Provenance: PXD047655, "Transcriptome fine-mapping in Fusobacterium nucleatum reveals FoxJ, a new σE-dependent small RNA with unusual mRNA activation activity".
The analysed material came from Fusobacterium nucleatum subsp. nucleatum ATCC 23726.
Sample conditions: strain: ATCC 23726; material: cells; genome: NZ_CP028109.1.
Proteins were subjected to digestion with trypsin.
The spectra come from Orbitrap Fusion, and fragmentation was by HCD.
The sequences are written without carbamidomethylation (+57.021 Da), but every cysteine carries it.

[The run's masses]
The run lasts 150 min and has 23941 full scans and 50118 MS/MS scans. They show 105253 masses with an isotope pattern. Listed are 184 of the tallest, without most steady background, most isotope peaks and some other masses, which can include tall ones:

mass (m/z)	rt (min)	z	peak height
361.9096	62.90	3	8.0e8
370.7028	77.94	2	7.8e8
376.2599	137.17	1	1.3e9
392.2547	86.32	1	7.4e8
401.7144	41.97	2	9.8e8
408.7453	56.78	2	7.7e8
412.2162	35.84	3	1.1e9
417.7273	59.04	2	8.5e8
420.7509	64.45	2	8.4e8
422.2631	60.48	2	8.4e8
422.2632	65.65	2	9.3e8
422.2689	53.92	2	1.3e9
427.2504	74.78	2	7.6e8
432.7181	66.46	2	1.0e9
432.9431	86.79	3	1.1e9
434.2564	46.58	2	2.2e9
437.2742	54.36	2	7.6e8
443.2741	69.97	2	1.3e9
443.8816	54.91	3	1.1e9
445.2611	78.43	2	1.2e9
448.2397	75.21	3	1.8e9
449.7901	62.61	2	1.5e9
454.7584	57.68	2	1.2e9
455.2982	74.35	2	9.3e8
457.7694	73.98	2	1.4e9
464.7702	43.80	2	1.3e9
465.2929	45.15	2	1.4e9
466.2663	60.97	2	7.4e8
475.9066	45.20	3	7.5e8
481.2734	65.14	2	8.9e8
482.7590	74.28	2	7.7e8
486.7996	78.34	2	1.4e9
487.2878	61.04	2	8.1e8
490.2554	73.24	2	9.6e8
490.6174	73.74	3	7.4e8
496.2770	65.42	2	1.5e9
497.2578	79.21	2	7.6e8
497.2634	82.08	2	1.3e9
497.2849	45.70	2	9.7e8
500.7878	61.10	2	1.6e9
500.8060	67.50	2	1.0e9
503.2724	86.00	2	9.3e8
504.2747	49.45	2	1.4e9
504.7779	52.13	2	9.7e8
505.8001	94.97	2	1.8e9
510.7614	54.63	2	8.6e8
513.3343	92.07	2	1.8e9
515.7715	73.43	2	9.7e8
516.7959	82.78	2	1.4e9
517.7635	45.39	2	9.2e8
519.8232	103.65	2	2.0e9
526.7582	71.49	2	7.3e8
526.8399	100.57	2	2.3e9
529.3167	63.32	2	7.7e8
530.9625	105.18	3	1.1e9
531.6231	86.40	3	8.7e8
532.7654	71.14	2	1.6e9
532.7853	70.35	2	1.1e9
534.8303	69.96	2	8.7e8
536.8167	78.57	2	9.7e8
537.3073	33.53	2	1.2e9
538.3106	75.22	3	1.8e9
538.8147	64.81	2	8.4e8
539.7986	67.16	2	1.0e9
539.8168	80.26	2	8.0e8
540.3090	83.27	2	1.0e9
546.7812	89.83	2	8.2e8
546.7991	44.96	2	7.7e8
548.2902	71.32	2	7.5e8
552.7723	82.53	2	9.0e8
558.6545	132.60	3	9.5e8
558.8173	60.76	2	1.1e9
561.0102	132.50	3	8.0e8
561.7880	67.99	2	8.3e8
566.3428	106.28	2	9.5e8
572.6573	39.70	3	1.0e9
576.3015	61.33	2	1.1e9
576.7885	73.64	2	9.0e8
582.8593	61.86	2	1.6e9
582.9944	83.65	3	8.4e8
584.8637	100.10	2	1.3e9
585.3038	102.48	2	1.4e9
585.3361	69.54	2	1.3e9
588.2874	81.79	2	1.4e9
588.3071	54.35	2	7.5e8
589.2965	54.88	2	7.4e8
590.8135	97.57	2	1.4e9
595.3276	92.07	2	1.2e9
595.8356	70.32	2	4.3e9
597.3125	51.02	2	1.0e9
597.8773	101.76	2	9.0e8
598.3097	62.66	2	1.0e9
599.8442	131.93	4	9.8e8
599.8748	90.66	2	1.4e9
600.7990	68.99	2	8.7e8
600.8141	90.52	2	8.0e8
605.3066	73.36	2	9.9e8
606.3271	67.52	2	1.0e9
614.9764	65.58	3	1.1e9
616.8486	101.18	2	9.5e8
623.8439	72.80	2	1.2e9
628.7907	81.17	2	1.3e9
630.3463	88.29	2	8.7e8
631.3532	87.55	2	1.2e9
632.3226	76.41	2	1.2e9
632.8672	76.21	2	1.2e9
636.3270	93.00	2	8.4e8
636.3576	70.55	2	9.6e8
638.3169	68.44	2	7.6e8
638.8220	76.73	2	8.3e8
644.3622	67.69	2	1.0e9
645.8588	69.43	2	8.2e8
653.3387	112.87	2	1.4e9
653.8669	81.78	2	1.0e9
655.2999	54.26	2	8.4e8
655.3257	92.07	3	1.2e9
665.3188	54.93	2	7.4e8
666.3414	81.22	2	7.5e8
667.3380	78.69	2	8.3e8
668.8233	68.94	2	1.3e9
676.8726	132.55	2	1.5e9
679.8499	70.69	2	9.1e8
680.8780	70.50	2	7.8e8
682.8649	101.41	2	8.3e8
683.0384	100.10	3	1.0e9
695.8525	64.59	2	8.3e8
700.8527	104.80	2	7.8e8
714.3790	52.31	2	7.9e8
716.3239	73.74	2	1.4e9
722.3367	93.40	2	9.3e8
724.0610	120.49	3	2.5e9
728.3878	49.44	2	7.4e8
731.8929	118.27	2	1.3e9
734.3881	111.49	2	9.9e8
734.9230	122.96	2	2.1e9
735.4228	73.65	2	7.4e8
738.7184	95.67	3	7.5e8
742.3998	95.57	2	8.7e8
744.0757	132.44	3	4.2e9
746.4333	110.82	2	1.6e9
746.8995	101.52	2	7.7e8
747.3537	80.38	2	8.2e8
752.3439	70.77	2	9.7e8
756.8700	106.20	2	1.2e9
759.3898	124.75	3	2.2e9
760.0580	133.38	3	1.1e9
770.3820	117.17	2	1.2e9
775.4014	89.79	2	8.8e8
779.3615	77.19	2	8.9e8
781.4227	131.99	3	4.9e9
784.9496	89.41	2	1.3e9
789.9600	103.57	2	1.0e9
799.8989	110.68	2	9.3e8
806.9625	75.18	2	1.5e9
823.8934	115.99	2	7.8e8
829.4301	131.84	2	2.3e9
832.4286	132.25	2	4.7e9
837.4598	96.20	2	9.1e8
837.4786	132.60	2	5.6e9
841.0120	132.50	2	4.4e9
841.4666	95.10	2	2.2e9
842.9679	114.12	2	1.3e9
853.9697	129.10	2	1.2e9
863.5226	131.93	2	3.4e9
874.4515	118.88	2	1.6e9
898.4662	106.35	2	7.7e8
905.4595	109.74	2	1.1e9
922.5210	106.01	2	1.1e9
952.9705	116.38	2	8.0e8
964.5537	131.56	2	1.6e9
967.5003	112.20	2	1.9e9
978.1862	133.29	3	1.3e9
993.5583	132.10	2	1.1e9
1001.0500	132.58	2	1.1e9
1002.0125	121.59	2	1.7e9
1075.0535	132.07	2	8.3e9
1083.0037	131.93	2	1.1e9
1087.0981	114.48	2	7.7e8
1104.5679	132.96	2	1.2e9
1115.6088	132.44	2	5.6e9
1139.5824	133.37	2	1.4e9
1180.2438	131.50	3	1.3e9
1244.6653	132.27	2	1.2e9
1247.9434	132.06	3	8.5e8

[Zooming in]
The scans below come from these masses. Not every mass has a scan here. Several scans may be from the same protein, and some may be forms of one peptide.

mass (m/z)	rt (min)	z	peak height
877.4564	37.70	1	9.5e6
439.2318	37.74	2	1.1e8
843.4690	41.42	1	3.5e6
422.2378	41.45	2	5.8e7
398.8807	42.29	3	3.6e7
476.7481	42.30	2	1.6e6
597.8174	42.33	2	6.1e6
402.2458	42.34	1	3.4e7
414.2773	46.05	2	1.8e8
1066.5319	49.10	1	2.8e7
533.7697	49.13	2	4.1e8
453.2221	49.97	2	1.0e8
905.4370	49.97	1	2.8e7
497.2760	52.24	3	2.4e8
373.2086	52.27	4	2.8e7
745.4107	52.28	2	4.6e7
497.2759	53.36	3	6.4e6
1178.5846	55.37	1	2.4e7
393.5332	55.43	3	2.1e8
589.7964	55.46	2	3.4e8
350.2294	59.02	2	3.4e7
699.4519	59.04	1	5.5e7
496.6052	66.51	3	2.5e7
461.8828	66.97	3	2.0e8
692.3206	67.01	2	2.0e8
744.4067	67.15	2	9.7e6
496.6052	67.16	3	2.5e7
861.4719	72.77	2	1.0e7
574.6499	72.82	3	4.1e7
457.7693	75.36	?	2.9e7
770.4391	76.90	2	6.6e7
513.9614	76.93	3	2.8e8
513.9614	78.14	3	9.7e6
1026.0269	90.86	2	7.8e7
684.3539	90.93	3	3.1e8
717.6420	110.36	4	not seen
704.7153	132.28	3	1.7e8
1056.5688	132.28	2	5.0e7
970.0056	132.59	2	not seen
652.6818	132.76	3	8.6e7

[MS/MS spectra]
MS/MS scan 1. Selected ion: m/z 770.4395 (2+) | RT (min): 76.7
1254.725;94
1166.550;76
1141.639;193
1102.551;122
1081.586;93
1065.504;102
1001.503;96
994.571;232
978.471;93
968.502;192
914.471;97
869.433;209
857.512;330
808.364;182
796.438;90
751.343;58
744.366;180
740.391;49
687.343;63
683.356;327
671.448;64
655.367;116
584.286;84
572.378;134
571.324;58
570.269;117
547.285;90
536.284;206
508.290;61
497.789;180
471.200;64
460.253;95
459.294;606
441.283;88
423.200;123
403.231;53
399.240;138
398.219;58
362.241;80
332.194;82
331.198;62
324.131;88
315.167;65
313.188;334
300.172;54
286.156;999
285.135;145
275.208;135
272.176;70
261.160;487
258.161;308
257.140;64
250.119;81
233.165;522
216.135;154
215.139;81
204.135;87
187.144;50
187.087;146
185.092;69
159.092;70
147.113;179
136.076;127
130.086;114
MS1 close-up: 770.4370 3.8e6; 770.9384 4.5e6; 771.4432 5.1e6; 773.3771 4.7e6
Labelled peaks: 286.156 b2, 459.294 y4, 313.188 internal PSK, 857.512 y8, 258.161 a2, 994.571 y9, 869.433 b7, 1141.639 y10, 968.502 b8, 497.789 y9(2+), 147.113 y1, 216.135 internal SK, 285.135 internal FH, 399.240 b3, 275.208 y2, 572.378 y5, 423.200 internal HGEV, 130.086 y1-NH3, 1254.725 y11, 1081.586 b9, 324.131 internal HGE, 441.283 y4-H2O, 362.241 y3, 272.176 internal WI-CO, 159.092 immonium W, 185.092 internal PS, 257.140 internal FH-CO, 671.448 y6, 471.200 internal FHGE, 571.324 y10(2+), 398.219 internal IFH, 300.172 internal WI, 740.391 b6
Proposed peptide: VWIFHGEVLPSKK
Probability: 99%
Competing matches: none found
Probably co-isolated: LFITSGLGGM(ox)SGAQGK, 2+, precursor 770.40. Ions: 204.135 y2, 261.160 b2, 332.194 y3, 403.231 y4, 460.253 y5, 547.285 y6, 751.343 y8, 808.364 y9, 978.471 y11, 1065.504 y12, 1166.550 y13

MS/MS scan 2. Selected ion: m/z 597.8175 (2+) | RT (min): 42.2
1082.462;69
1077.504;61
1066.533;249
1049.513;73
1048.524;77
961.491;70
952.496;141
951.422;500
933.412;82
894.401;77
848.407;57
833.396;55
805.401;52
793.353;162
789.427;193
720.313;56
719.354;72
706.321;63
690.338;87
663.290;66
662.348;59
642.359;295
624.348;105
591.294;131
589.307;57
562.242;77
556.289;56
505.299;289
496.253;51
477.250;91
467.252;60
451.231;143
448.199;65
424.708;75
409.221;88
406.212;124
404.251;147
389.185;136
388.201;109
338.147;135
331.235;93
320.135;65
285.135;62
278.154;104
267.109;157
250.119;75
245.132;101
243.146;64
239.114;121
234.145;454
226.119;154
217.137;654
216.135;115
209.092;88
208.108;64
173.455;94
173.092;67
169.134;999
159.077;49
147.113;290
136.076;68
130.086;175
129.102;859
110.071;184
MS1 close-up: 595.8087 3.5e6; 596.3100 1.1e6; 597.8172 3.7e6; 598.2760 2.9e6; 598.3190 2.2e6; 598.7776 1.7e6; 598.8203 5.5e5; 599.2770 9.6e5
Labelled peaks: 129.102 y1-H2O, 234.145 y2, 642.359 y6, 147.113 y1, 505.299 y5, 1066.533 y9, 789.427 y7, 110.071 immonium H, 130.086 y1-NH3, 226.119 b2-NH3, 404.251 y4, 952.496 y8, 389.185 b3-NH3, 406.212 b3, 216.135 y2-H2O, 388.201 b3-H2O, 624.348 y6-H2O, 409.221 internal HTGI, 690.338 b5, 562.242 internal NYFH, 1048.524 b9, 424.708 b7(2+), 1049.513 y9-NH3, 961.491 b8, 136.076 immonium Y, 448.199 internal YFH, 243.146 b2, 848.407 b7, 589.307 parent-NH3(2+)
Proposed peptide: KNYFHTGISK
Probability: 99%
Competing matches: none found
Probably co-isolated: LMGTSDNAQMK, 2+, precursor 598.28. Ions: 245.132 b2, 278.154 y2, 477.250 y4, 591.294 y5, 706.321 y6, 793.353 y7, 894.401 y8, 951.422 y9, 1082.462 y10

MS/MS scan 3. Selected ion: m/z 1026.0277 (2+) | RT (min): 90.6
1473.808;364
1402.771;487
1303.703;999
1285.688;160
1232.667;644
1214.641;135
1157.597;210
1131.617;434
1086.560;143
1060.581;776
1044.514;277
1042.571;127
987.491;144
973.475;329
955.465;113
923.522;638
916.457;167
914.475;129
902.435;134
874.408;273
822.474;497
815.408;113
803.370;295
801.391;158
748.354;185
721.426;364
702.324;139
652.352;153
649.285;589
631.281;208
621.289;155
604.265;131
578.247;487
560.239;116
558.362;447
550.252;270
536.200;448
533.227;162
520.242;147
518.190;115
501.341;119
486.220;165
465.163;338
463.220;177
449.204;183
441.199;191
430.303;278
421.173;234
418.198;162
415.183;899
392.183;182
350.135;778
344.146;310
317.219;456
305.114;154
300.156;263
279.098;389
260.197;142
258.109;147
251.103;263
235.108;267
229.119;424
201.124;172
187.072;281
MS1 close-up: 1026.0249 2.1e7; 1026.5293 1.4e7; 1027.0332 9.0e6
Labelled peaks: 1303.703 y13, 415.183 b4, 350.135 internal DYA, 1060.581 y10, 1232.667 y12, 923.522 y9, 649.285 b6, 822.474 y8, 1402.771 y14, 578.247 b5, 317.219 y3, 558.362 y6, 1131.617 y11, 229.119 internal DI, 279.098 internal DY, 721.426 y7, 1473.808 y15, 344.146 internal DID, 187.072 b2, 430.303 y4, 550.252 a5, 235.108 internal YA, 251.103 internal DY-CO, 300.156 b3, 748.354 b7, 449.204 internal DYAV, 392.183 internal IDY, 463.220 internal IDYA, 201.124 internal DI-CO, 1285.688 y13-H2O, 621.289 a6, 652.352 y13(2+), 260.197 y2, 902.435 b9-H2O, 1042.571 y10-H2O, 501.341 y5, 560.239 b5-H2O
Proposed peptide: ADIDYAVATAHTTYGALGIK
Probability: 99%
Competing matches: none found

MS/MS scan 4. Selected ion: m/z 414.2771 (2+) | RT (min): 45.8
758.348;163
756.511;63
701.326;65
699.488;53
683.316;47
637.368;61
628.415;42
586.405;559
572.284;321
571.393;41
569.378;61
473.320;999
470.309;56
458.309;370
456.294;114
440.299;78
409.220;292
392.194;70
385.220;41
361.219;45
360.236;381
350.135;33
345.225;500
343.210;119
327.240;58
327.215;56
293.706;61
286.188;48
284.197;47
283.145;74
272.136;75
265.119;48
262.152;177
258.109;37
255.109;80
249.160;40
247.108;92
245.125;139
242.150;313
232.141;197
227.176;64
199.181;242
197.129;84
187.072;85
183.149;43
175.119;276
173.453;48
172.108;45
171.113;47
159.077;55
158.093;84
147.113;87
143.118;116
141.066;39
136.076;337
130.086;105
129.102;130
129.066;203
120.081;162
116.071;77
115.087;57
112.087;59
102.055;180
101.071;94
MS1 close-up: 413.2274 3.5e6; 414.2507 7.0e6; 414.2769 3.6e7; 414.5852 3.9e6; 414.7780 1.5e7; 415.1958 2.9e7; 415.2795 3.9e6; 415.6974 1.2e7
Labelled peaks: 473.320 y4, 586.405 y5, 360.236 y3, 242.150 b3, 129.066 b2, 129.102 y1-H2O, 343.210 y3-NH3, 456.294 y4-NH3, 130.086 y1-NH3, 101.071 a2, 147.113 y1, 440.299 internal IIGR, 756.511 y7, 569.378 y5-NH3, 293.706 y5(2+), 112.087 immonium R-NH3, 327.215 internal IGR, 699.488 y6, 286.188 y2-NH3, 284.197 internal GLI
Proposed peptide: AGLIIGRK
Probability: 99%
Competing matches: none found
Probably co-isolated: AGEYFSR, 2+, precursor 415.20. Ions: 175.119 y1, 258.109 b3, 262.152 y2, 409.220 y3, 572.284 y4, 701.326 y5, 758.348 y6

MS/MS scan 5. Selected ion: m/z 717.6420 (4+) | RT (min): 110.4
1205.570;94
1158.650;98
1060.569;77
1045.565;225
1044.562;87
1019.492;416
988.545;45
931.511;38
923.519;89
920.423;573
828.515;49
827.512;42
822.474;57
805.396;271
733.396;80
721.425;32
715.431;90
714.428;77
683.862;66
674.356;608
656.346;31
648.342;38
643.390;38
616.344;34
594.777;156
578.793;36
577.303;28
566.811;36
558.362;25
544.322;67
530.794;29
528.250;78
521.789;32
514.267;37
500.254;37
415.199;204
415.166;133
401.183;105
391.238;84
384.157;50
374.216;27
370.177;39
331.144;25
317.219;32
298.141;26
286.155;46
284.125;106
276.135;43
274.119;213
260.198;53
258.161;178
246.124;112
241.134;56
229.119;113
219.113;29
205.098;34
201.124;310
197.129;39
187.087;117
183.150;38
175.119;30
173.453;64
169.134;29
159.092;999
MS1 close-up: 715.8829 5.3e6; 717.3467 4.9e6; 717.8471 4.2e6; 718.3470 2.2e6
Against scan 3, this peptide measures about 816.50 Da heavier. Shared peaks include scan 3's y2, y3, y6, y7, y8 and y9.
Labelled peaks: 923.519 y9, 733.396 b13(2+), 822.474 y8, 260.198 y2, 197.129 b2, 643.390 b6-H2O, 616.344 b11(2+), 521.789 y10-H2O(2+), 721.425 y7, 317.219 y3, 530.794 y10(2+), 169.134 a2, 558.362 y6
Proposed peptide: VPLHTLRADIDYAVATAHTTYGALGIK
Probability: 90%
Competing matches: none found
Probably co-isolated: DLWVDMPGEMLK, 2+, precursor 717.34. Ions: 229.119 b2, 391.238 y3, 415.199 b3, 514.267 b4, 577.303 y5, 674.356 y6, 805.396 y7, 920.423 y8, 1019.492 y9, 1205.570 y10

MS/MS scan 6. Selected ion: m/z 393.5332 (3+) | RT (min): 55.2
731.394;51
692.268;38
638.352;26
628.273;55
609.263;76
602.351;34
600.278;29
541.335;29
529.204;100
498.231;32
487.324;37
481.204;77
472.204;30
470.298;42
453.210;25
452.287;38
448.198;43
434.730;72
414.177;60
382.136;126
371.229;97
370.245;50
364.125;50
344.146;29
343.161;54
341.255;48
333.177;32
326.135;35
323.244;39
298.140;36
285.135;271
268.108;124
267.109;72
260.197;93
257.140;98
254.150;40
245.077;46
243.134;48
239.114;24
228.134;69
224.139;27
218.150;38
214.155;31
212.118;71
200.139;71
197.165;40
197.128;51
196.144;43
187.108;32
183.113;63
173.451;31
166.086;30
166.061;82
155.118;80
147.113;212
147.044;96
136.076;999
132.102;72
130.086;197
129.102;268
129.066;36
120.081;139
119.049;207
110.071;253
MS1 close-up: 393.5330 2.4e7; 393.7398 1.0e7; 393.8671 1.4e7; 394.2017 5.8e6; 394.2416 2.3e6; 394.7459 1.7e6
Labelled peaks: 136.076 immonium Y, 285.135 internal FH, 129.102 y1-H2O, 110.071 immonium H, 147.113 y1, 130.086 y1-NH3, 120.081 immonium F, 382.136 internal HED, 529.204 internal FHED, 257.140 internal FH-CO, 371.229 y3-NH3, 260.197 y2, 481.204 internal HEDV, 434.730 y7(2+), 267.109 internal HE, 200.139 internal VQ-CO, 228.134 internal VQ, 414.177 internal FHE, 343.161 internal DVQ, 731.394 y6, 370.245 y3-H2O, 364.125 internal HED-H2O, 245.077 internal ED, 448.198 b3, 470.298 y4-NH3, 692.268 b5, 487.324 y4, 326.135 internal EDV-H2O, 602.351 y5, 472.204 internal EDVQ, 344.146 internal EDV, 239.114 internal HE-CO
Proposed peptide: YFHEDVQIK
Probability: 99%
Competing matches: none found

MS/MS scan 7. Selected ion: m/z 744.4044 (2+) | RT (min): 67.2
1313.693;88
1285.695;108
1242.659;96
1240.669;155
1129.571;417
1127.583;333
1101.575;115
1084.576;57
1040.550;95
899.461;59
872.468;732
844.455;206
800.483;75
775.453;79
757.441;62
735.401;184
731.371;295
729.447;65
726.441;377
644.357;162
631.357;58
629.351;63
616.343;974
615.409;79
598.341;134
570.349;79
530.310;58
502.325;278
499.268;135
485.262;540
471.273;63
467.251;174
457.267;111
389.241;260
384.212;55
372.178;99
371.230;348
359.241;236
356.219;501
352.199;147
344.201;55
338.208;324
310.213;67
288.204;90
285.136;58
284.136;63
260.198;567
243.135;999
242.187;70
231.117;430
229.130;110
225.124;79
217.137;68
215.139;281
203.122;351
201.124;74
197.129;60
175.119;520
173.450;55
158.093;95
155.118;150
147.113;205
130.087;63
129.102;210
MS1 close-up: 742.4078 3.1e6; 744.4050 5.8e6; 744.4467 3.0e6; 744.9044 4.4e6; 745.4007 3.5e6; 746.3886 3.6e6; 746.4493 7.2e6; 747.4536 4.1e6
Labelled peaks: 243.135 internal EI, 616.343 y6, 872.468 b8, 175.119 y1, 231.117 b2, 1129.571 b11, 203.122 a2, 1127.583 y11-NH3, 731.371 y7, 215.139 internal EI-CO, 359.241 y3, 844.455 y8, 735.401 parent-H2O(2+), 644.357 b6, 1240.669 y12-NH3, 1101.575 a11, 229.130 y2-NH3, 1285.695 a13, 1242.659 b12, 158.093 y1-NH3, 1040.550 y10-NH3, 1313.693 b13, 225.124 internal EI-H2O, 201.124 internal IS, 729.447 a7, 629.351 y12(2+), 757.441 b7, 344.201 b3
Proposed peptide: VMISGRLN(deam)GAEIAR
Probability: 99%
Competing matches: none found

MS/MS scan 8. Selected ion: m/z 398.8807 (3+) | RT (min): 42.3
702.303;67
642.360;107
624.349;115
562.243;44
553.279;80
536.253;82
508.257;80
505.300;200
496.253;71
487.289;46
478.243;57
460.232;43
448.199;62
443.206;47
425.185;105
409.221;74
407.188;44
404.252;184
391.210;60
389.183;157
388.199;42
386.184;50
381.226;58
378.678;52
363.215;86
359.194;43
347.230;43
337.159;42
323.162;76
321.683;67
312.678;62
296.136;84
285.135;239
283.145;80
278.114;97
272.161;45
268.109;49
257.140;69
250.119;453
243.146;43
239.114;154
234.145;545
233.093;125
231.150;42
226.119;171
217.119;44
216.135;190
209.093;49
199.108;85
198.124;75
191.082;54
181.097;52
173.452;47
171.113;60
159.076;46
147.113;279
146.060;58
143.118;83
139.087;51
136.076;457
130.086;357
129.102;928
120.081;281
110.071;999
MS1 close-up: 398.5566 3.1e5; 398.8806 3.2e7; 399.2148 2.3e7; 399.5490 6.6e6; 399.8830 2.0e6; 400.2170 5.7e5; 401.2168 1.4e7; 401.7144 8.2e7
The same neutral mass as scan 2, in a different charge state and at about the same time. Recurring here: that scan's b2, y1, y2, y4, y5 and y6.
Labelled peaks: 110.071 immonium H, 129.102 y1-H2O, 234.145 y2, 136.076 immonium Y, 250.119 internal NY-CO, 130.086 y1-NH3, 120.081 immonium F, 147.113 y1, 285.135 internal FH, 505.300 y5, 216.135 y2-H2O, 404.252 y4, 226.119 b2-NH3, 389.183 b3-NH3, 239.114 internal HT, 624.349 y6-H2O, 642.360 y6, 425.185 internal NYF, 278.114 internal NY, 296.136 internal HTG, 143.118 internal GI-CO, 536.253 b4-NH3, 553.279 b4, 409.221 internal HTGI, 257.140 internal FH-CO, 321.683 y6(2+), 312.678 y6-H2O(2+), 448.199 internal YFH, 171.113 internal GI, 386.184 internal FHT, 443.206 internal FHTG, 487.289 y5-H2O, 159.076 internal TG, 272.161 internal TGI, 217.119 y2-NH3, 562.243 internal NYFH, 347.230 y3, 359.194 internal TGIS, 243.146 b2, 337.159 b5-NH3(2+), 388.199 b3-H2O
Proposed peptide: KNYFHTGISK
Probability: 99%
Competing matches: none found

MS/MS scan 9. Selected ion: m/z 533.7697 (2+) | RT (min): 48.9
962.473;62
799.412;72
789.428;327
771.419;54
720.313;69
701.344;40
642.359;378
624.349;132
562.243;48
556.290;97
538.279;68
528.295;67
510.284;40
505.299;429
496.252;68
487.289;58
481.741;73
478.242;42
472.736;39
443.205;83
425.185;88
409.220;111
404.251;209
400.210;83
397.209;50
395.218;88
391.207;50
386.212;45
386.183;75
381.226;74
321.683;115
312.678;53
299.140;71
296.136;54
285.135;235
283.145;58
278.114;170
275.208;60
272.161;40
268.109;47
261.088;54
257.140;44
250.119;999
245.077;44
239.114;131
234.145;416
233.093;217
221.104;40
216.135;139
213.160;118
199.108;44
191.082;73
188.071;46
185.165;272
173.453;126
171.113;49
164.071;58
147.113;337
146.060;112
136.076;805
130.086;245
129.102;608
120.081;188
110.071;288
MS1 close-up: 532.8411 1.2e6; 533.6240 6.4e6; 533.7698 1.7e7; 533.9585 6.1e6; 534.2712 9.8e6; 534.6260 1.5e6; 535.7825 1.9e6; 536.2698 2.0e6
Compared with scan 8, the neutral mass is about 128.10 Da lighter. The peaks in common include that scan's y1, y2, y4, y5, y6 and y6(2+). Moved by the same mass: scan 8's b4 to 425.185 (b3 here).
Labelled peaks: 250.119 a2, 136.076 immonium Y, 129.102 y1-H2O, 505.299 y5, 234.145 y2, 642.359 y6, 147.113 y1, 789.428 y7, 110.071 immonium H, 130.086 y1-NH3, 285.135 internal FH, 404.251 y4, 120.081 immonium F, 278.114 b2, 216.135 y2-H2O, 624.349 y6-H2O, 239.114 internal HT, 321.683 y6(2+), 409.220 internal HTGI, 395.218 y7(2+), 425.185 b3, 443.205 internal FHTG, 386.183 internal FHT, 720.313 b6, 487.289 y5-H2O, 771.419 y7-H2O, 261.088 b2-NH3, 296.136 internal HTG, 312.678 y6-H2O(2+), 171.113 internal GI, 562.243 b4, 386.212 y7-H2O(2+), 257.140 internal FH-CO, 272.161 internal TGI, 221.104 internal HT-H2O
Proposed peptide: NYFHTGISK
Probability: 99%
Competing matches: none found

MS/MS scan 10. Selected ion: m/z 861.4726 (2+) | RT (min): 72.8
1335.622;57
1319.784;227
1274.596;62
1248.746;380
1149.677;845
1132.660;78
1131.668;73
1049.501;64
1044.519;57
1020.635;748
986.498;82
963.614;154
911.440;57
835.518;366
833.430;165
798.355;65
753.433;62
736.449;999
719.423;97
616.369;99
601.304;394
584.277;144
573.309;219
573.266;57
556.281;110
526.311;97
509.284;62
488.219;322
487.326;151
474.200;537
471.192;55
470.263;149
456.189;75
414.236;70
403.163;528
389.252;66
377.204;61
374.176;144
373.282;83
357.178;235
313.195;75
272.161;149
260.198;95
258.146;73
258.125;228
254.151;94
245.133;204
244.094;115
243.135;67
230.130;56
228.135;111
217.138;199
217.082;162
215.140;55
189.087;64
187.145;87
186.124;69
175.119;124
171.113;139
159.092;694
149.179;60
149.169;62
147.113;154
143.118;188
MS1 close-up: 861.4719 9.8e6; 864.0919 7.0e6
Labelled peaks: 736.449 y6, 1149.677 y10, 1020.635 y9, 159.092 immonium W, 474.200 b4, 403.163 b3, 1248.746 y11, 835.518 y7, 357.178 internal AVEG, 258.125 internal WA, 1319.784 y12, 143.118 internal AV-CO, 217.082 b2, 963.614 y8, 171.113 internal AV, 175.119 y1, 616.369 y11-NH3(2+), 526.311 y4, 719.423 y6-NH3, 187.145 internal TL-CO, 986.498 b9, 1132.660 y10-NH3, 456.189 b4-H2O, 1131.668 y10-H2O, 414.236 internal VEGK, 186.124 internal GK, 389.252 y3, 189.087 a2, 753.433 y13(2+), 509.284 y4-NH3, 573.266 b5, 230.130 internal WA-CO, 215.140 internal TL
Proposed peptide: SEWAVEGKVPLHTLR
Probability: 99%
Competing matches: none found

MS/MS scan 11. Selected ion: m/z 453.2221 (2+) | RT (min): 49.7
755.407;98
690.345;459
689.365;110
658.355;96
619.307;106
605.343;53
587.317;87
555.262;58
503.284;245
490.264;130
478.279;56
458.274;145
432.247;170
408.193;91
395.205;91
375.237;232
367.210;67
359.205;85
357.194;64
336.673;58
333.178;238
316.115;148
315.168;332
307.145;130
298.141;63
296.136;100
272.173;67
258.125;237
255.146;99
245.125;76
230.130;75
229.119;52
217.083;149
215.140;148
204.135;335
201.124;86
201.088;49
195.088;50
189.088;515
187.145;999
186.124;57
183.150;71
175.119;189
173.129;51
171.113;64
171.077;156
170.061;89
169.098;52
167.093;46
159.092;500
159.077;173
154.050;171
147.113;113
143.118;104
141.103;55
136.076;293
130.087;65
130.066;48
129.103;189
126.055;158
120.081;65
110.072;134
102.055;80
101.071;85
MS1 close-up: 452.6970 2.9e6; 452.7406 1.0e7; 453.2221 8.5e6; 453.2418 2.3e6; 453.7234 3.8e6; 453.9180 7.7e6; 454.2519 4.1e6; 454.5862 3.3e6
Against scan 10, the neutral mass is about 816.50 Da lighter. The peaks in common include scan 10's b2. Shifted by that mass: that scan's y8 to 147.113 (y1 here), y9 to 204.135 (y2 here), y10 to 333.178 (y3 here), y11 to 432.247 (y4 here), y12 to 503.284 (y5 here).
Labelled peaks: 189.088 a2, 159.092 immonium W, 204.135 y2, 315.168 y3-H2O, 503.284 y5, 333.178 y3, 129.103 y1-H2O, 432.247 y4, 217.083 b2, 147.113 y1, 689.365 y6, 102.055 immonium E, 130.087 y1-NH3, 357.194 internal WAV, 555.262 b5-H2O, 336.673 y6-NH3(2+), 186.124 y2-H2O
Proposed peptide: SEWAVEGK
Probability: 99%
Competing matches: none found
Probably co-isolated: TLAEDISR, 2+, precursor 452.74. Ions: 175.119 y1, 215.140 b2, 375.237 y3, 490.264 y4, 619.307 y5, 690.345 y6

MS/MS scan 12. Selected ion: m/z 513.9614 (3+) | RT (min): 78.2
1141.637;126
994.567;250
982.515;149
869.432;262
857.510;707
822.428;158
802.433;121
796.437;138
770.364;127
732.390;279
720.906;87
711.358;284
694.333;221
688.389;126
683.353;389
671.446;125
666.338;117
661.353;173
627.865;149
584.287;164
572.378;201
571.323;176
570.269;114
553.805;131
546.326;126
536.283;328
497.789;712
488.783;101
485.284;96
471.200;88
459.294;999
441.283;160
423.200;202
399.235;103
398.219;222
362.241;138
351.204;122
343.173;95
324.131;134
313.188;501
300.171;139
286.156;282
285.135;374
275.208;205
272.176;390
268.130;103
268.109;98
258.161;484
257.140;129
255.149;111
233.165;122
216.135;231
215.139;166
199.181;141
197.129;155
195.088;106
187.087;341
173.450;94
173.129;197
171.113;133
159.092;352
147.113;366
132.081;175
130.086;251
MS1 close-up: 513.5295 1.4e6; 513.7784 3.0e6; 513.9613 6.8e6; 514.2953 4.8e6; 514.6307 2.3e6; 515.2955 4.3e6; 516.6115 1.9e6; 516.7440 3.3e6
Same neutral mass as scan 1, in a different charge state. Shared peaks include scan 1's y4, y5, y6, y8, y9, y9(2+), y10 and y10(2+).
Labelled peaks: 459.294 y4, 497.789 y9(2+), 857.510 y8, 313.188 internal PSK, 258.161 a2, 272.176 internal WI-CO, 285.135 internal FH, 147.113 y1, 159.092 immonium W, 286.156 b2, 869.432 b7, 130.086 y1-NH3, 994.567 y9, 216.135 internal SK, 398.219 internal IFH, 275.208 y2, 423.200 internal HGEV, 572.378 y5, 571.323 y10(2+), 441.283 y4-H2O, 627.865 y11(2+), 300.171 internal WI, 362.241 y3, 324.131 internal HGE, 257.140 internal FH-CO, 1141.637 y10, 671.446 y6, 195.088 internal HG, 488.783 y9-H2O(2+), 471.200 internal FHGE, 720.906 y12(2+)
Proposed peptide: VWIFHGEVLPSKK
Probability: 99%
Competing matches: none found
Probably co-isolated: RADGFFKPTSIVADGQTLK, 4+, precursor 513.53. Ions: 343.173 b3, 546.326 y5, 661.353 y6, 694.333 b6, 732.390 y7, 822.428 b7

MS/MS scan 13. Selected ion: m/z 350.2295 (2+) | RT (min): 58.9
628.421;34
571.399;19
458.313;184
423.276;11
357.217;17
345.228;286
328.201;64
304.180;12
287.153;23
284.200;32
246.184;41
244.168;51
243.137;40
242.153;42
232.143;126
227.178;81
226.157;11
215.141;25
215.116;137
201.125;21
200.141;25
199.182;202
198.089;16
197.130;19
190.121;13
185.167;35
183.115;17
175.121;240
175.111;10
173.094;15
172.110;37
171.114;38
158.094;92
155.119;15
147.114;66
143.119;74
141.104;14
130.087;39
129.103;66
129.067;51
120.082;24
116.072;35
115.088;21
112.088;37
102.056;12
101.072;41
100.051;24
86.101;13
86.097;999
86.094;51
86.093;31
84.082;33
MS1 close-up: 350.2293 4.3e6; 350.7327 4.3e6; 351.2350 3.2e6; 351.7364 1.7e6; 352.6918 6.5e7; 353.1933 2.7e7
Compared with scan 4, the neutral mass is about 128.10 Da lighter. The peaks in common include scan 4's b2 and b3. Moved by the same mass: scan 4's y3 to 232.143 (y2 here), y4 to 345.228 (y3 here), y5 to 458.313 (y4 here), y6 to 571.399 (y5 here), y7 to 628.421 (y6 here).
Labelled peaks: 86.097 immonium L/I, 345.228 y3, 175.121 y1, 199.182 internal LI-CO, 458.313 y4, 215.116 y2-NH3, 232.143 y2, 158.094 y1-NH3, 227.178 internal LI, 143.119 internal GL-CO, 328.201 y3-NH3, 129.067 b2, 242.153 b3, 101.072 a2, 171.114 internal GL, 112.088 immonium R-NH3, 628.421 y6, 284.200 internal GLI, 571.399 y5
Proposed peptide: AGLIIGR
Probability: 99%
Competing matches: none found

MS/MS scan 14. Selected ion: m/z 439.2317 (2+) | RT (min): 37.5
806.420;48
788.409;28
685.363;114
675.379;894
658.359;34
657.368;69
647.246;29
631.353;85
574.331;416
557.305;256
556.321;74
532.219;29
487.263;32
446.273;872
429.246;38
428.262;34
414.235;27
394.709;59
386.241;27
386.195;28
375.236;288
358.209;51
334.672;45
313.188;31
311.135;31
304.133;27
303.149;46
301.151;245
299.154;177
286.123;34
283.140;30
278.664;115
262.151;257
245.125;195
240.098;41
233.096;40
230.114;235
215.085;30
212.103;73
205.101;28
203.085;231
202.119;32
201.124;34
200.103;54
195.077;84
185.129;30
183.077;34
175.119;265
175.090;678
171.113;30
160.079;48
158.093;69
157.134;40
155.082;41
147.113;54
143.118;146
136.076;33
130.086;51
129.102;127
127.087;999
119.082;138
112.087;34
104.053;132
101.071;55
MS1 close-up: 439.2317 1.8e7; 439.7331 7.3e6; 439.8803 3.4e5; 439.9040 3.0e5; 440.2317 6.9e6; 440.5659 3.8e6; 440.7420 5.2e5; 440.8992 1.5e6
Labelled peaks: 675.379 y6, 446.273 y4, 175.090 a2, 574.331 y5, 375.236 y3, 175.119 y1, 262.151 y2, 557.305 y5-NH3, 301.151 internal TQA, 230.114 internal TQ, 203.085 b2, 245.125 y2-NH3, 104.053 immonium M, 278.664 y5-H2O(2+), 556.321 y5-H2O, 212.103 internal TQ-H2O, 657.368 y6-H2O, 158.093 y1-NH3, 394.709 y7-H2O(2+), 101.071 immonium Q, 200.103 internal QA, 358.209 y3-NH3, 806.420 y7, 157.134 internal AI-CO, 233.096 internal MT, 429.246 y4-NH3, 286.123 b3-H2O, 658.359 y6-NH3, 428.262 y4-H2O, 201.124 internal IS, 112.087 immonium R-NH3, 202.119 internal TQ-CO, 313.188 internal QAI, 215.085 internal MT-H2O, 283.140 internal TQA-H2O, 185.129 internal AI, 205.101 internal MT-CO, 788.409 y7-H2O, 414.235 internal TQAI, 304.133 b3
Proposed peptide: AMTQAISR
Probability: 99%
Competing matches: none found

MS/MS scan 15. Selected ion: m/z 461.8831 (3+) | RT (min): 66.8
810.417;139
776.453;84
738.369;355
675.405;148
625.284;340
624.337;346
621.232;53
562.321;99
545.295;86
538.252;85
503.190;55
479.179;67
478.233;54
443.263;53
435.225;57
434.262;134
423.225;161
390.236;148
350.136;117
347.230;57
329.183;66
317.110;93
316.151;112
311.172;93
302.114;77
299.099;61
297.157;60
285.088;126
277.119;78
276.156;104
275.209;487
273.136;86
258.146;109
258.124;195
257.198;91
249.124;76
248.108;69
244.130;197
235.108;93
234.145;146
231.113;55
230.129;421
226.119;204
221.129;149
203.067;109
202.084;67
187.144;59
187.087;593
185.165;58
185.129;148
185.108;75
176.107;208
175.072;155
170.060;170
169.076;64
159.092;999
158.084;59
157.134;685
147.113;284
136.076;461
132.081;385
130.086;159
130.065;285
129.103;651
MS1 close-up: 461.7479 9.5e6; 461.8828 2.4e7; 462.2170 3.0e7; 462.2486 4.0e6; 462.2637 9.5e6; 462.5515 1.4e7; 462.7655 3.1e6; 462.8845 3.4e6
Labelled peaks: 159.092 immonium W, 129.103 y1-H2O, 275.209 y2, 136.076 immonium Y, 230.129 a2, 624.337 y5, 147.113 y1, 258.124 b2, 130.086 y1-NH3, 390.236 y3, 810.417 y6, 350.136 internal YAD, 317.110 internal DSN, 257.198 y2-H2O, 299.099 internal DSN-H2O, 503.190 internal WDSN, 478.233 internal YADK, 443.263 y4-H2O
Proposed peptide: AWDSNWYADKK
Probability: 99%
Competing matches: none found
Probably co-isolated: AIISDFEK, 2+, precursor 461.75. Ions: 185.129 b2, 276.156 y2, 423.225 y3, 538.252 y4, 625.284 y5, 738.369 y6

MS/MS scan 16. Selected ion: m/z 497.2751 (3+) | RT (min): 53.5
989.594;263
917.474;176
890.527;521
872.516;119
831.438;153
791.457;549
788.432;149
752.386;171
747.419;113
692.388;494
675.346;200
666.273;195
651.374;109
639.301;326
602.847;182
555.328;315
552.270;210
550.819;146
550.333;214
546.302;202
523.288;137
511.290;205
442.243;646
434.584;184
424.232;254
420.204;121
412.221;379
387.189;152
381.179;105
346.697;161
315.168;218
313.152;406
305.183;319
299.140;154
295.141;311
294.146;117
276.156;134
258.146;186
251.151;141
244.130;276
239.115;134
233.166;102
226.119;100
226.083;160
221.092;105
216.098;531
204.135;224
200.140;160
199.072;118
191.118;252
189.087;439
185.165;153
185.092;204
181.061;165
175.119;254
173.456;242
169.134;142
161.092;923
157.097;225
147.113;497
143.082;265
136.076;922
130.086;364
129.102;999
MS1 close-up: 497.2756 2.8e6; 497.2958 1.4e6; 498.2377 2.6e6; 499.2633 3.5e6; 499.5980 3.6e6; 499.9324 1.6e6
Labelled peaks: 129.102 y1-H2O, 161.092 a2, 442.243 y4, 791.457 y7, 216.098 internal SQ, 890.527 y8, 147.113 y1, 692.388 y6, 189.087 b2, 313.152 internal PSQ, 412.221 internal PSQV, 130.086 y1-NH3, 305.183 y3, 555.328 y5, 295.141 internal PSQ-H2O, 989.594 y9, 424.232 y4-H2O, 157.097 internal SP-CO, 204.135 y2, 315.168 internal SQV, 511.290 internal PSQVV, 185.092 internal SP, 258.146 a3, 434.584 y12(3+), 602.847 y11(2+), 346.697 y6(2+), 550.819 y10-NH3(2+), 251.151 internal HI, 239.115 internal HT, 872.516 y8-H2O, 651.374 y12(2+)
Proposed peptide: TSPSQVVVHIHTGK
Probability: 99%
Competing matches: none found

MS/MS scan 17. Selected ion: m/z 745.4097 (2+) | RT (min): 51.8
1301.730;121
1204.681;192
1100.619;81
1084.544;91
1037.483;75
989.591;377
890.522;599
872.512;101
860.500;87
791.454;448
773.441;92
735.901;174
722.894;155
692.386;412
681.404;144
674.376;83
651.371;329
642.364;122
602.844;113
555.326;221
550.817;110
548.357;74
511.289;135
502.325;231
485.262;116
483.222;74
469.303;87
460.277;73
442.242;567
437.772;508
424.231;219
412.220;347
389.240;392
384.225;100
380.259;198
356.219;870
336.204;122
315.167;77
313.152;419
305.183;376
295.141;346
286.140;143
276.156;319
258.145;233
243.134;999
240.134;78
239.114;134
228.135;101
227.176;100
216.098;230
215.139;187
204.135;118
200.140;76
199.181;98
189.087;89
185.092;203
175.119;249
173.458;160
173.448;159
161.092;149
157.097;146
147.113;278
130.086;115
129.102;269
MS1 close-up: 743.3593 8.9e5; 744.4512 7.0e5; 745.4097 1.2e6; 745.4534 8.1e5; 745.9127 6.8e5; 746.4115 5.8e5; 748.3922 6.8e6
The same neutral mass as scan 16, in a different charge state, but 2 min earlier. Recurring here: scan 16's y4, y5, y6, y7, y8, y9, y11(2+) and y12(2+).
Labelled peaks: 890.522 y8, 442.242 y4, 791.454 y7, 313.152 internal PSQ, 692.386 y6, 989.591 y9, 305.183 y3, 412.220 internal PSQV, 295.141 internal PSQ-H2O, 651.371 y12(2+), 147.113 y1, 129.102 y1-H2O, 258.145 a3, 216.098 internal SQ, 555.326 y5, 424.231 y4-H2O, 185.092 internal SP, 1204.681 y11, 161.092 a2, 157.097 internal SP-CO, 286.140 b3, 511.289 internal PSQVV, 239.114 internal HT, 642.364 y12-H2O(2+), 336.204 internal VVH, 1301.730 y12, 204.135 y2, 130.086 y1-NH3, 602.844 y11(2+), 550.817 y10-NH3(2+), 872.512 y8-H2O, 228.135 internal QV, 773.441 y7-H2O, 189.087 b2, 674.376 y6-H2O, 1100.619 y10-NH3, 315.167 internal SQV, 200.140 internal QV-CO, 483.222 b5-H2O
Proposed peptide: TSPSQVVVHIHTGK
Probability: 99%
Competing matches: none found

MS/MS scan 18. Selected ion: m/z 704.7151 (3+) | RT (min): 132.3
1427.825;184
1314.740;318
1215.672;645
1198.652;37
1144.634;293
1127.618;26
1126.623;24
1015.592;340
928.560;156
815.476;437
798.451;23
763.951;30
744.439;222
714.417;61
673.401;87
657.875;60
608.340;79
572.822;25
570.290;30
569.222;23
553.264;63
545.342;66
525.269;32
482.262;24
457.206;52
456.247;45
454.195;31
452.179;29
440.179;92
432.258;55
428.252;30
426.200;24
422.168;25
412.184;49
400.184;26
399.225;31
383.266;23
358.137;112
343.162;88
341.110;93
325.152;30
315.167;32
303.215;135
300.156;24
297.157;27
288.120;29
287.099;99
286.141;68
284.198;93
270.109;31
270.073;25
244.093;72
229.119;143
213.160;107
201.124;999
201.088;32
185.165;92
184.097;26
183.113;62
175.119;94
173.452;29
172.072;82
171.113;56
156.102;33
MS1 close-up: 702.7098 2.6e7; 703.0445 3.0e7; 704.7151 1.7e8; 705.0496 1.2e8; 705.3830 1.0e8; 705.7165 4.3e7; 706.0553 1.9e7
Labelled peaks: 201.124 a2, 1215.672 y11, 815.476 y7, 1015.592 y9, 1314.740 y12, 1144.634 y10, 744.439 y6, 1427.825 y13, 928.560 y8, 229.119 b2, 303.215 y2, 358.137 internal NGDA, 213.160 internal VL, 287.099 internal NGD, 175.119 y1, 284.198 internal AVL, 185.165 internal VL-CO, 343.162 b3, 673.401 y5, 172.072 internal NG, 608.340 y11(2+), 244.093 internal GDA, 286.141 internal DAV, 545.342 y4, 714.417 y13(2+), 657.875 y12(2+), 171.113 internal AV, 432.258 y3, 1198.652 y11-NH3, 201.088 internal AE, 315.167 a3, 399.225 internal DAVL, 270.109 internal AES-H2O, 325.152 b3-H2O, 763.951 y14(2+), 288.120 internal AES, 400.184 b4, 1127.618 y10-NH3, 572.822 y10(2+), 1126.623 y10-H2O, 300.156 internal VAE, 798.451 y7-NH3, 569.222 b6-NH3, 383.266 internal AVLV
Proposed peptide: DLNGDAVLVAESIAAQIEKR
Probability: 99%
Competing matches: none found

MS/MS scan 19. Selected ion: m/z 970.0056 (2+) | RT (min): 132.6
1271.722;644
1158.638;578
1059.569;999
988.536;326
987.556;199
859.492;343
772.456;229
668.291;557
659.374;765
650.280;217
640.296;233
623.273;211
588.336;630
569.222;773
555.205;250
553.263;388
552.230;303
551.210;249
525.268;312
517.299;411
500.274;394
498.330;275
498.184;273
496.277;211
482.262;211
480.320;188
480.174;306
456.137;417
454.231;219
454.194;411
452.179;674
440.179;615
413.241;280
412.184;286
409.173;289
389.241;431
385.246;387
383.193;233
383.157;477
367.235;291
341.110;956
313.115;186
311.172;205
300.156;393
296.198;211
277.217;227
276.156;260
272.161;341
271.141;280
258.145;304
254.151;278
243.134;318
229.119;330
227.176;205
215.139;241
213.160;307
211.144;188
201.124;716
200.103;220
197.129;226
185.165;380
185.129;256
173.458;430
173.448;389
Labelled peaks: 1059.569 y10, 341.110 internal N(-nh3)GDA, 569.222 b6, 659.374 y6, 201.124 a2, 1271.722 y12, 588.336 y5, 1158.638 y11, 668.291 b7, 383.157 b4, 389.241 y3, 517.299 y4, 500.274 y4-NH3, 300.156 internal VAE, 185.165 internal VL-CO, 859.492 y8, 272.161 internal SIA, 229.119 b2, 988.536 y9, 243.134 internal IE, 213.160 internal VL, 480.174 b5-H2O, 258.145 y2-H2O, 413.241 internal LVAE, 271.141 internal AAQ, 254.151 internal SIA-H2O, 498.184 b5, 276.156 y2, 185.129 internal IA, 551.210 b6-H2O, 215.139 internal IE-CO, 640.296 a7, 772.456 y7, 200.103 internal AQ, 650.280 b7-H2O
Proposed peptide: DLN(-nh3)GDAVLVAESIAAQIEK
Probability: 70%
Competing matches: none found

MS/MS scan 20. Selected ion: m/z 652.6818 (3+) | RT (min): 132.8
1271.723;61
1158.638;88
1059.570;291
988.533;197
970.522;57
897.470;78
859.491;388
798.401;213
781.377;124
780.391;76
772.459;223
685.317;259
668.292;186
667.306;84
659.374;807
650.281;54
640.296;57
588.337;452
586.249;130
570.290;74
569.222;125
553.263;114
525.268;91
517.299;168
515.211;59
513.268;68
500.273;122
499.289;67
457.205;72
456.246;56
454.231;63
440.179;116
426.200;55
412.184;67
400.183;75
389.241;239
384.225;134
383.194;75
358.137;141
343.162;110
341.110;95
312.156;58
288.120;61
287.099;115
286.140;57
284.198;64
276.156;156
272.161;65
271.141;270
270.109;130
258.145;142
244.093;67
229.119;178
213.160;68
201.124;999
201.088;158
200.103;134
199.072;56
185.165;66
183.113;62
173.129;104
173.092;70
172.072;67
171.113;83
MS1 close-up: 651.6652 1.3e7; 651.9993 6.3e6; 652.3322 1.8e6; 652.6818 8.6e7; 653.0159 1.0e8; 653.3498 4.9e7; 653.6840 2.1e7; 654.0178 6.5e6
Relative to scan 18, the neutral mass is about 156.10 Da lighter. The peaks in common include that scan's b2, b3 and b4. Moved by the same mass: scan 18's y3 to 276.156 (y2 here), y4 to 389.241 (y3 here), y5 to 517.299 (y4 here), y6 to 588.337 (y5 here), y7 to 659.374 (y6 here).
Labelled peaks: 201.124 a2, 659.374 y6, 588.337 y5, 859.491 y8, 1059.570 y10, 271.141 internal AAQ, 685.317 b7, 389.241 y3, 772.459 y7, 798.401 b8, 988.533 y9, 668.292 b7-NH3, 229.119 b2, 517.299 y4, 201.088 internal AE, 276.156 y2, 258.145 y2-H2O, 358.137 internal NGDA, 200.103 internal AQ, 384.225 internal IAAQ, 270.109 internal AES-H2O, 586.249 b6, 569.222 b6-NH3, 781.377 b8-NH3, 500.273 y4-NH3, 287.099 internal NGD, 343.162 b3, 1158.638 y11, 667.306 b7-H2O, 171.113 internal AV, 897.470 b9, 780.391 b8-H2O, 400.183 b4, 173.092 internal AE-CO, 213.160 internal VL, 172.072 internal NG, 244.093 internal GDA, 499.289 y4-H2O, 185.165 internal VL-CO, 272.161 internal SIA, 284.198 internal AVL, 288.120 internal AES, 1271.723 y12, 515.211 b5, 286.140 internal DAV, 970.522 y9-H2O
Proposed peptide: DLNGDAVLVAESIAAQIEK
Probability: 99%
Competing matches: none found

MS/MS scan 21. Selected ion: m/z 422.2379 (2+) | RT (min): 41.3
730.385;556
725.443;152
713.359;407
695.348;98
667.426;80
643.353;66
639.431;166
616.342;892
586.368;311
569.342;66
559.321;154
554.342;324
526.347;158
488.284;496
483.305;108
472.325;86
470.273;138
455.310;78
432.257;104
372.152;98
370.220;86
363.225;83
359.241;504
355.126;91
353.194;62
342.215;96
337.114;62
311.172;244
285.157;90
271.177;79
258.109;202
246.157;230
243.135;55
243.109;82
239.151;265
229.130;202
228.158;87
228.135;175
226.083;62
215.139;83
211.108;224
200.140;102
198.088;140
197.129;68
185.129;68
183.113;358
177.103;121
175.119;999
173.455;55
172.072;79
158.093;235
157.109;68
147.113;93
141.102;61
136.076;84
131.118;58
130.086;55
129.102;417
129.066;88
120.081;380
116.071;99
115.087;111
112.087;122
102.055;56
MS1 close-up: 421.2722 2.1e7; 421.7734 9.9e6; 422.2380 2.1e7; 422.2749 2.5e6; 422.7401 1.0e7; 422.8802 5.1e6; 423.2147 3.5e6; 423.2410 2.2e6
Relative to scan 7, the neutral mass is about 644.33 Da lighter. The peaks in common include scan 7's y1, y3 and y6. Shifted by that mass: scan 7's b8 to 228.135 (b2 here).
Labelled peaks: 175.119 y1, 616.342 y6, 730.385 y7, 359.241 y3, 488.284 y4, 713.359 y7-NH3, 158.093 y1-NH3, 246.157 y2, 211.108 b2-NH3, 258.109 internal GAE, 229.130 y2-NH3, 228.135 b2, 559.321 y5, 470.273 y4-H2O, 112.087 immonium R-NH3, 200.140 a2, 372.152 internal NGAE, 342.215 y3-NH3, 285.157 b3, 129.066 internal GA, 215.139 internal EI-CO, 243.109 internal NGA, 172.072 internal NG, 157.109 y1-H2O, 185.129 internal IA, 102.055 immonium E, 243.135 internal EI
Proposed peptide: LNGAEIAR
Probability: 99%
Competing matches: none found
Probably co-isolated: VRNLALR, 2+, precursor 421.27. Ions: 370.220 b3, 472.325 y4, 483.305 b4, 554.342 b5, 586.368 y5, 667.426 b6

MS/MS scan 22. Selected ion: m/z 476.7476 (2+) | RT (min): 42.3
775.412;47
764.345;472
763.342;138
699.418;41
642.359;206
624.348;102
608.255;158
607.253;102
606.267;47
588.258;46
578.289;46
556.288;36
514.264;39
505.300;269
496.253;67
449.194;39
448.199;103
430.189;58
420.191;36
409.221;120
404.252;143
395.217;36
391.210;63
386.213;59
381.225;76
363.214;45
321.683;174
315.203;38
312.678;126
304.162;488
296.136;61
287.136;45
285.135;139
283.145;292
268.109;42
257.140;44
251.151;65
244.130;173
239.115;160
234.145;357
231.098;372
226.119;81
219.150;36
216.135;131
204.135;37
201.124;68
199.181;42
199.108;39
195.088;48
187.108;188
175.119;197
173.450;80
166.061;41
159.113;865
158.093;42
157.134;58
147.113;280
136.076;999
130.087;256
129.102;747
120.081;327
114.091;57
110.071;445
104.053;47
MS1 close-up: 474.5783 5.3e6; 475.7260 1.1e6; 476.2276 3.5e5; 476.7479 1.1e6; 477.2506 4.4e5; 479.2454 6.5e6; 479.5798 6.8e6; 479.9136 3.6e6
Relative to scan 9, this peptide measures about 114.04 Da lighter. Shared peaks include scan 9's y1, y2, y4, y5, y6, y6(2+) and y7(2+). Shifted by that mass: scan 9's b4 to 448.199 (b3 here), b6 to 606.267 (b5 here).
Labelled peaks: 136.076 immonium Y, 129.102 y1-H2O, 110.071 immonium H, 234.145 y2, 120.081 immonium F, 283.145 a2, 147.113 y1, 505.300 y5, 130.087 y1-NH3, 642.359 y6, 321.683 y6(2+), 239.115 internal HT, 404.252 y4, 285.135 internal FH, 216.135 y2-H2O, 312.678 y6-H2O(2+), 409.221 internal HTGI, 448.199 b3, 624.348 y6-H2O, 201.124 internal IS, 296.136 internal HTG, 386.213 y7-H2O(2+), 430.189 b3-H2O, 606.267 b5, 588.258 b5-H2O, 257.140 internal FH-CO, 395.217 y7(2+)
Proposed peptide: YFHTGISK
Probability: 99%
Competing matches: none found

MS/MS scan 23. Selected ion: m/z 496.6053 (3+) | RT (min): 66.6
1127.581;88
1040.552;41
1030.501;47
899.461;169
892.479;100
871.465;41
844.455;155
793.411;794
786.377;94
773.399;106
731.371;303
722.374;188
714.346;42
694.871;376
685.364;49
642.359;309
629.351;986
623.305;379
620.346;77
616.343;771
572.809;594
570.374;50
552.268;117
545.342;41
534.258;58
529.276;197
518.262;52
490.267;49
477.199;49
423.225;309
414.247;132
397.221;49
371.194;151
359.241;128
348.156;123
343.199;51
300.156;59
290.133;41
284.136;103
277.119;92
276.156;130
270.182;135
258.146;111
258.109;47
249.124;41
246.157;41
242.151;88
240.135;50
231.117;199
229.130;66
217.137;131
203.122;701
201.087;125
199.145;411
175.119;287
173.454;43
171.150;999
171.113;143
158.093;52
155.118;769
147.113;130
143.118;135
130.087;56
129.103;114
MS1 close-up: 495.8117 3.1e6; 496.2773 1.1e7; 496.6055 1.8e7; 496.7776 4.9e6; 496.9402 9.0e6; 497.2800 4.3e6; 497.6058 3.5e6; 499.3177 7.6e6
Same neutral mass as scan 7, at another charge. The peaks in common include that scan's b2, y1, y3, y6, y7, y8 and y12(2+).
Labelled peaks: 629.351 y12(2+), 616.343 y6, 203.122 a2, 572.809 y11(2+), 694.871 y13(2+), 731.371 y7, 175.119 y1, 231.117 b2, 844.455 y8, 371.194 internal GAEI, 414.247 internal ISGR, 359.241 y3, 258.146 internal ISG, 1127.581 y11-NH3, 620.346 y12-H2O(2+), 229.130 y2-NH3, 158.093 y1-NH3, 240.135 internal ISG-H2O, 258.109 internal GAE, 714.346 y7-NH3, 246.157 y2, 1040.552 y10-NH3
Proposed peptide: VMISGRLN(deam)GAEIAR
Probability: 99%
Competing matches: none found

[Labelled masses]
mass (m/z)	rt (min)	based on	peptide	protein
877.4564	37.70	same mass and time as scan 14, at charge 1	AMTQAISR	rpsC
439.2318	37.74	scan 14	AMTQAISR	rpsC
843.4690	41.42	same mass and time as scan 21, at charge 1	LNGAEIAR	rpsC
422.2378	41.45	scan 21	LNGAEIAR	rpsC
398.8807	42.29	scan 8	KNYFHTGISK	rpsC
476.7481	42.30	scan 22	YFHTGISK	rpsC
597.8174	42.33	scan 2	KNYFHTGISK	rpsC
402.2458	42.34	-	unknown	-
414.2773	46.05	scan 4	AGLIIGRK	rpsC
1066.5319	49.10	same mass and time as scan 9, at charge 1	NYFHTGISK	rpsC
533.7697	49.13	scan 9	NYFHTGISK	rpsC
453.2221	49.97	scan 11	SEWAVEGK	rpsC
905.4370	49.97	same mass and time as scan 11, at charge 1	SEWAVEGK	rpsC
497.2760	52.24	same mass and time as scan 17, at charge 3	TSPSQVVVHIHTGK	rpsC
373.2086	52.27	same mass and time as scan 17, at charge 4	TSPSQVVVHIHTGK	rpsC
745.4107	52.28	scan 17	TSPSQVVVHIHTGK	rpsC
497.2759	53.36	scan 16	TSPSQVVVHIHTGK	rpsC
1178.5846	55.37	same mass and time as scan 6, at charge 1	YFHEDVQIK	rpsC
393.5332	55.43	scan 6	YFHEDVQIK	rpsC
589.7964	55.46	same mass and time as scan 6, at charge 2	YFHEDVQIK	rpsC
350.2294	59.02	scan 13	AGLIIGR	rpsC
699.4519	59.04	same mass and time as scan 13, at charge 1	AGLIIGR	rpsC
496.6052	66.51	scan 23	VMISGRLN(deam)GAEIAR	rpsC
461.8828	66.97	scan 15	AWDSNWYADKK	rpsC
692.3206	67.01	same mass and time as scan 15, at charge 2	AWDSNWYADKK	rpsC
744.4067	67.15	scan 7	VMISGRLN(deam)GAEIAR	rpsC
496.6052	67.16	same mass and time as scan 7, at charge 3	VMISGRLN(deam)GAEIAR	rpsC
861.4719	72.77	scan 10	SEWAVEGKVPLHTLR	rpsC
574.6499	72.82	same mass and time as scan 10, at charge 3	SEWAVEGKVPLHTLR	rpsC
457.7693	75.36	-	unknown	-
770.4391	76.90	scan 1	VWIFHGEVLPSKK	rpsC
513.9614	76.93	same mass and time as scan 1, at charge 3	VWIFHGEVLPSKK	rpsC
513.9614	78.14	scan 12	VWIFHGEVLPSKK	rpsC
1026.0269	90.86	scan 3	ADIDYAVATAHTTYGALGIK	rpsC
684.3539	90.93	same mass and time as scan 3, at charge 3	ADIDYAVATAHTTYGALGIK	rpsC
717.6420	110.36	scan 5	VPLHTLRADIDYAVATAHTTYGALGIK	rpsC
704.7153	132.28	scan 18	DLNGDAVLVAESIAAQIEKR	rpsC
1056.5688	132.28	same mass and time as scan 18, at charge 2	DLNGDAVLVAESIAAQIEKR	rpsC
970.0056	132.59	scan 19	DLN(-nh3)GDAVLVAESIAAQIEK (uncertain)	rpsC, if the peptide is right
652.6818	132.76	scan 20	DLNGDAVLVAESIAAQIEK	rpsC

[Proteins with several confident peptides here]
- Scans 1, 2, 3, 4, 5, 6, 7, 8, 9, 10, 11, 12, 13, 14, 15, 16, 17, 18, 20, 21, 22 and 23: 18 peptides of Small ribosomal subunit protein uS3 (rpsC, Q8RIG1). These scans cover residues 17-27, 32-40, 45-54, 60-81, 109-128, 134-141 and 153-214 of its 219 residues. Scan 19 may belong here too.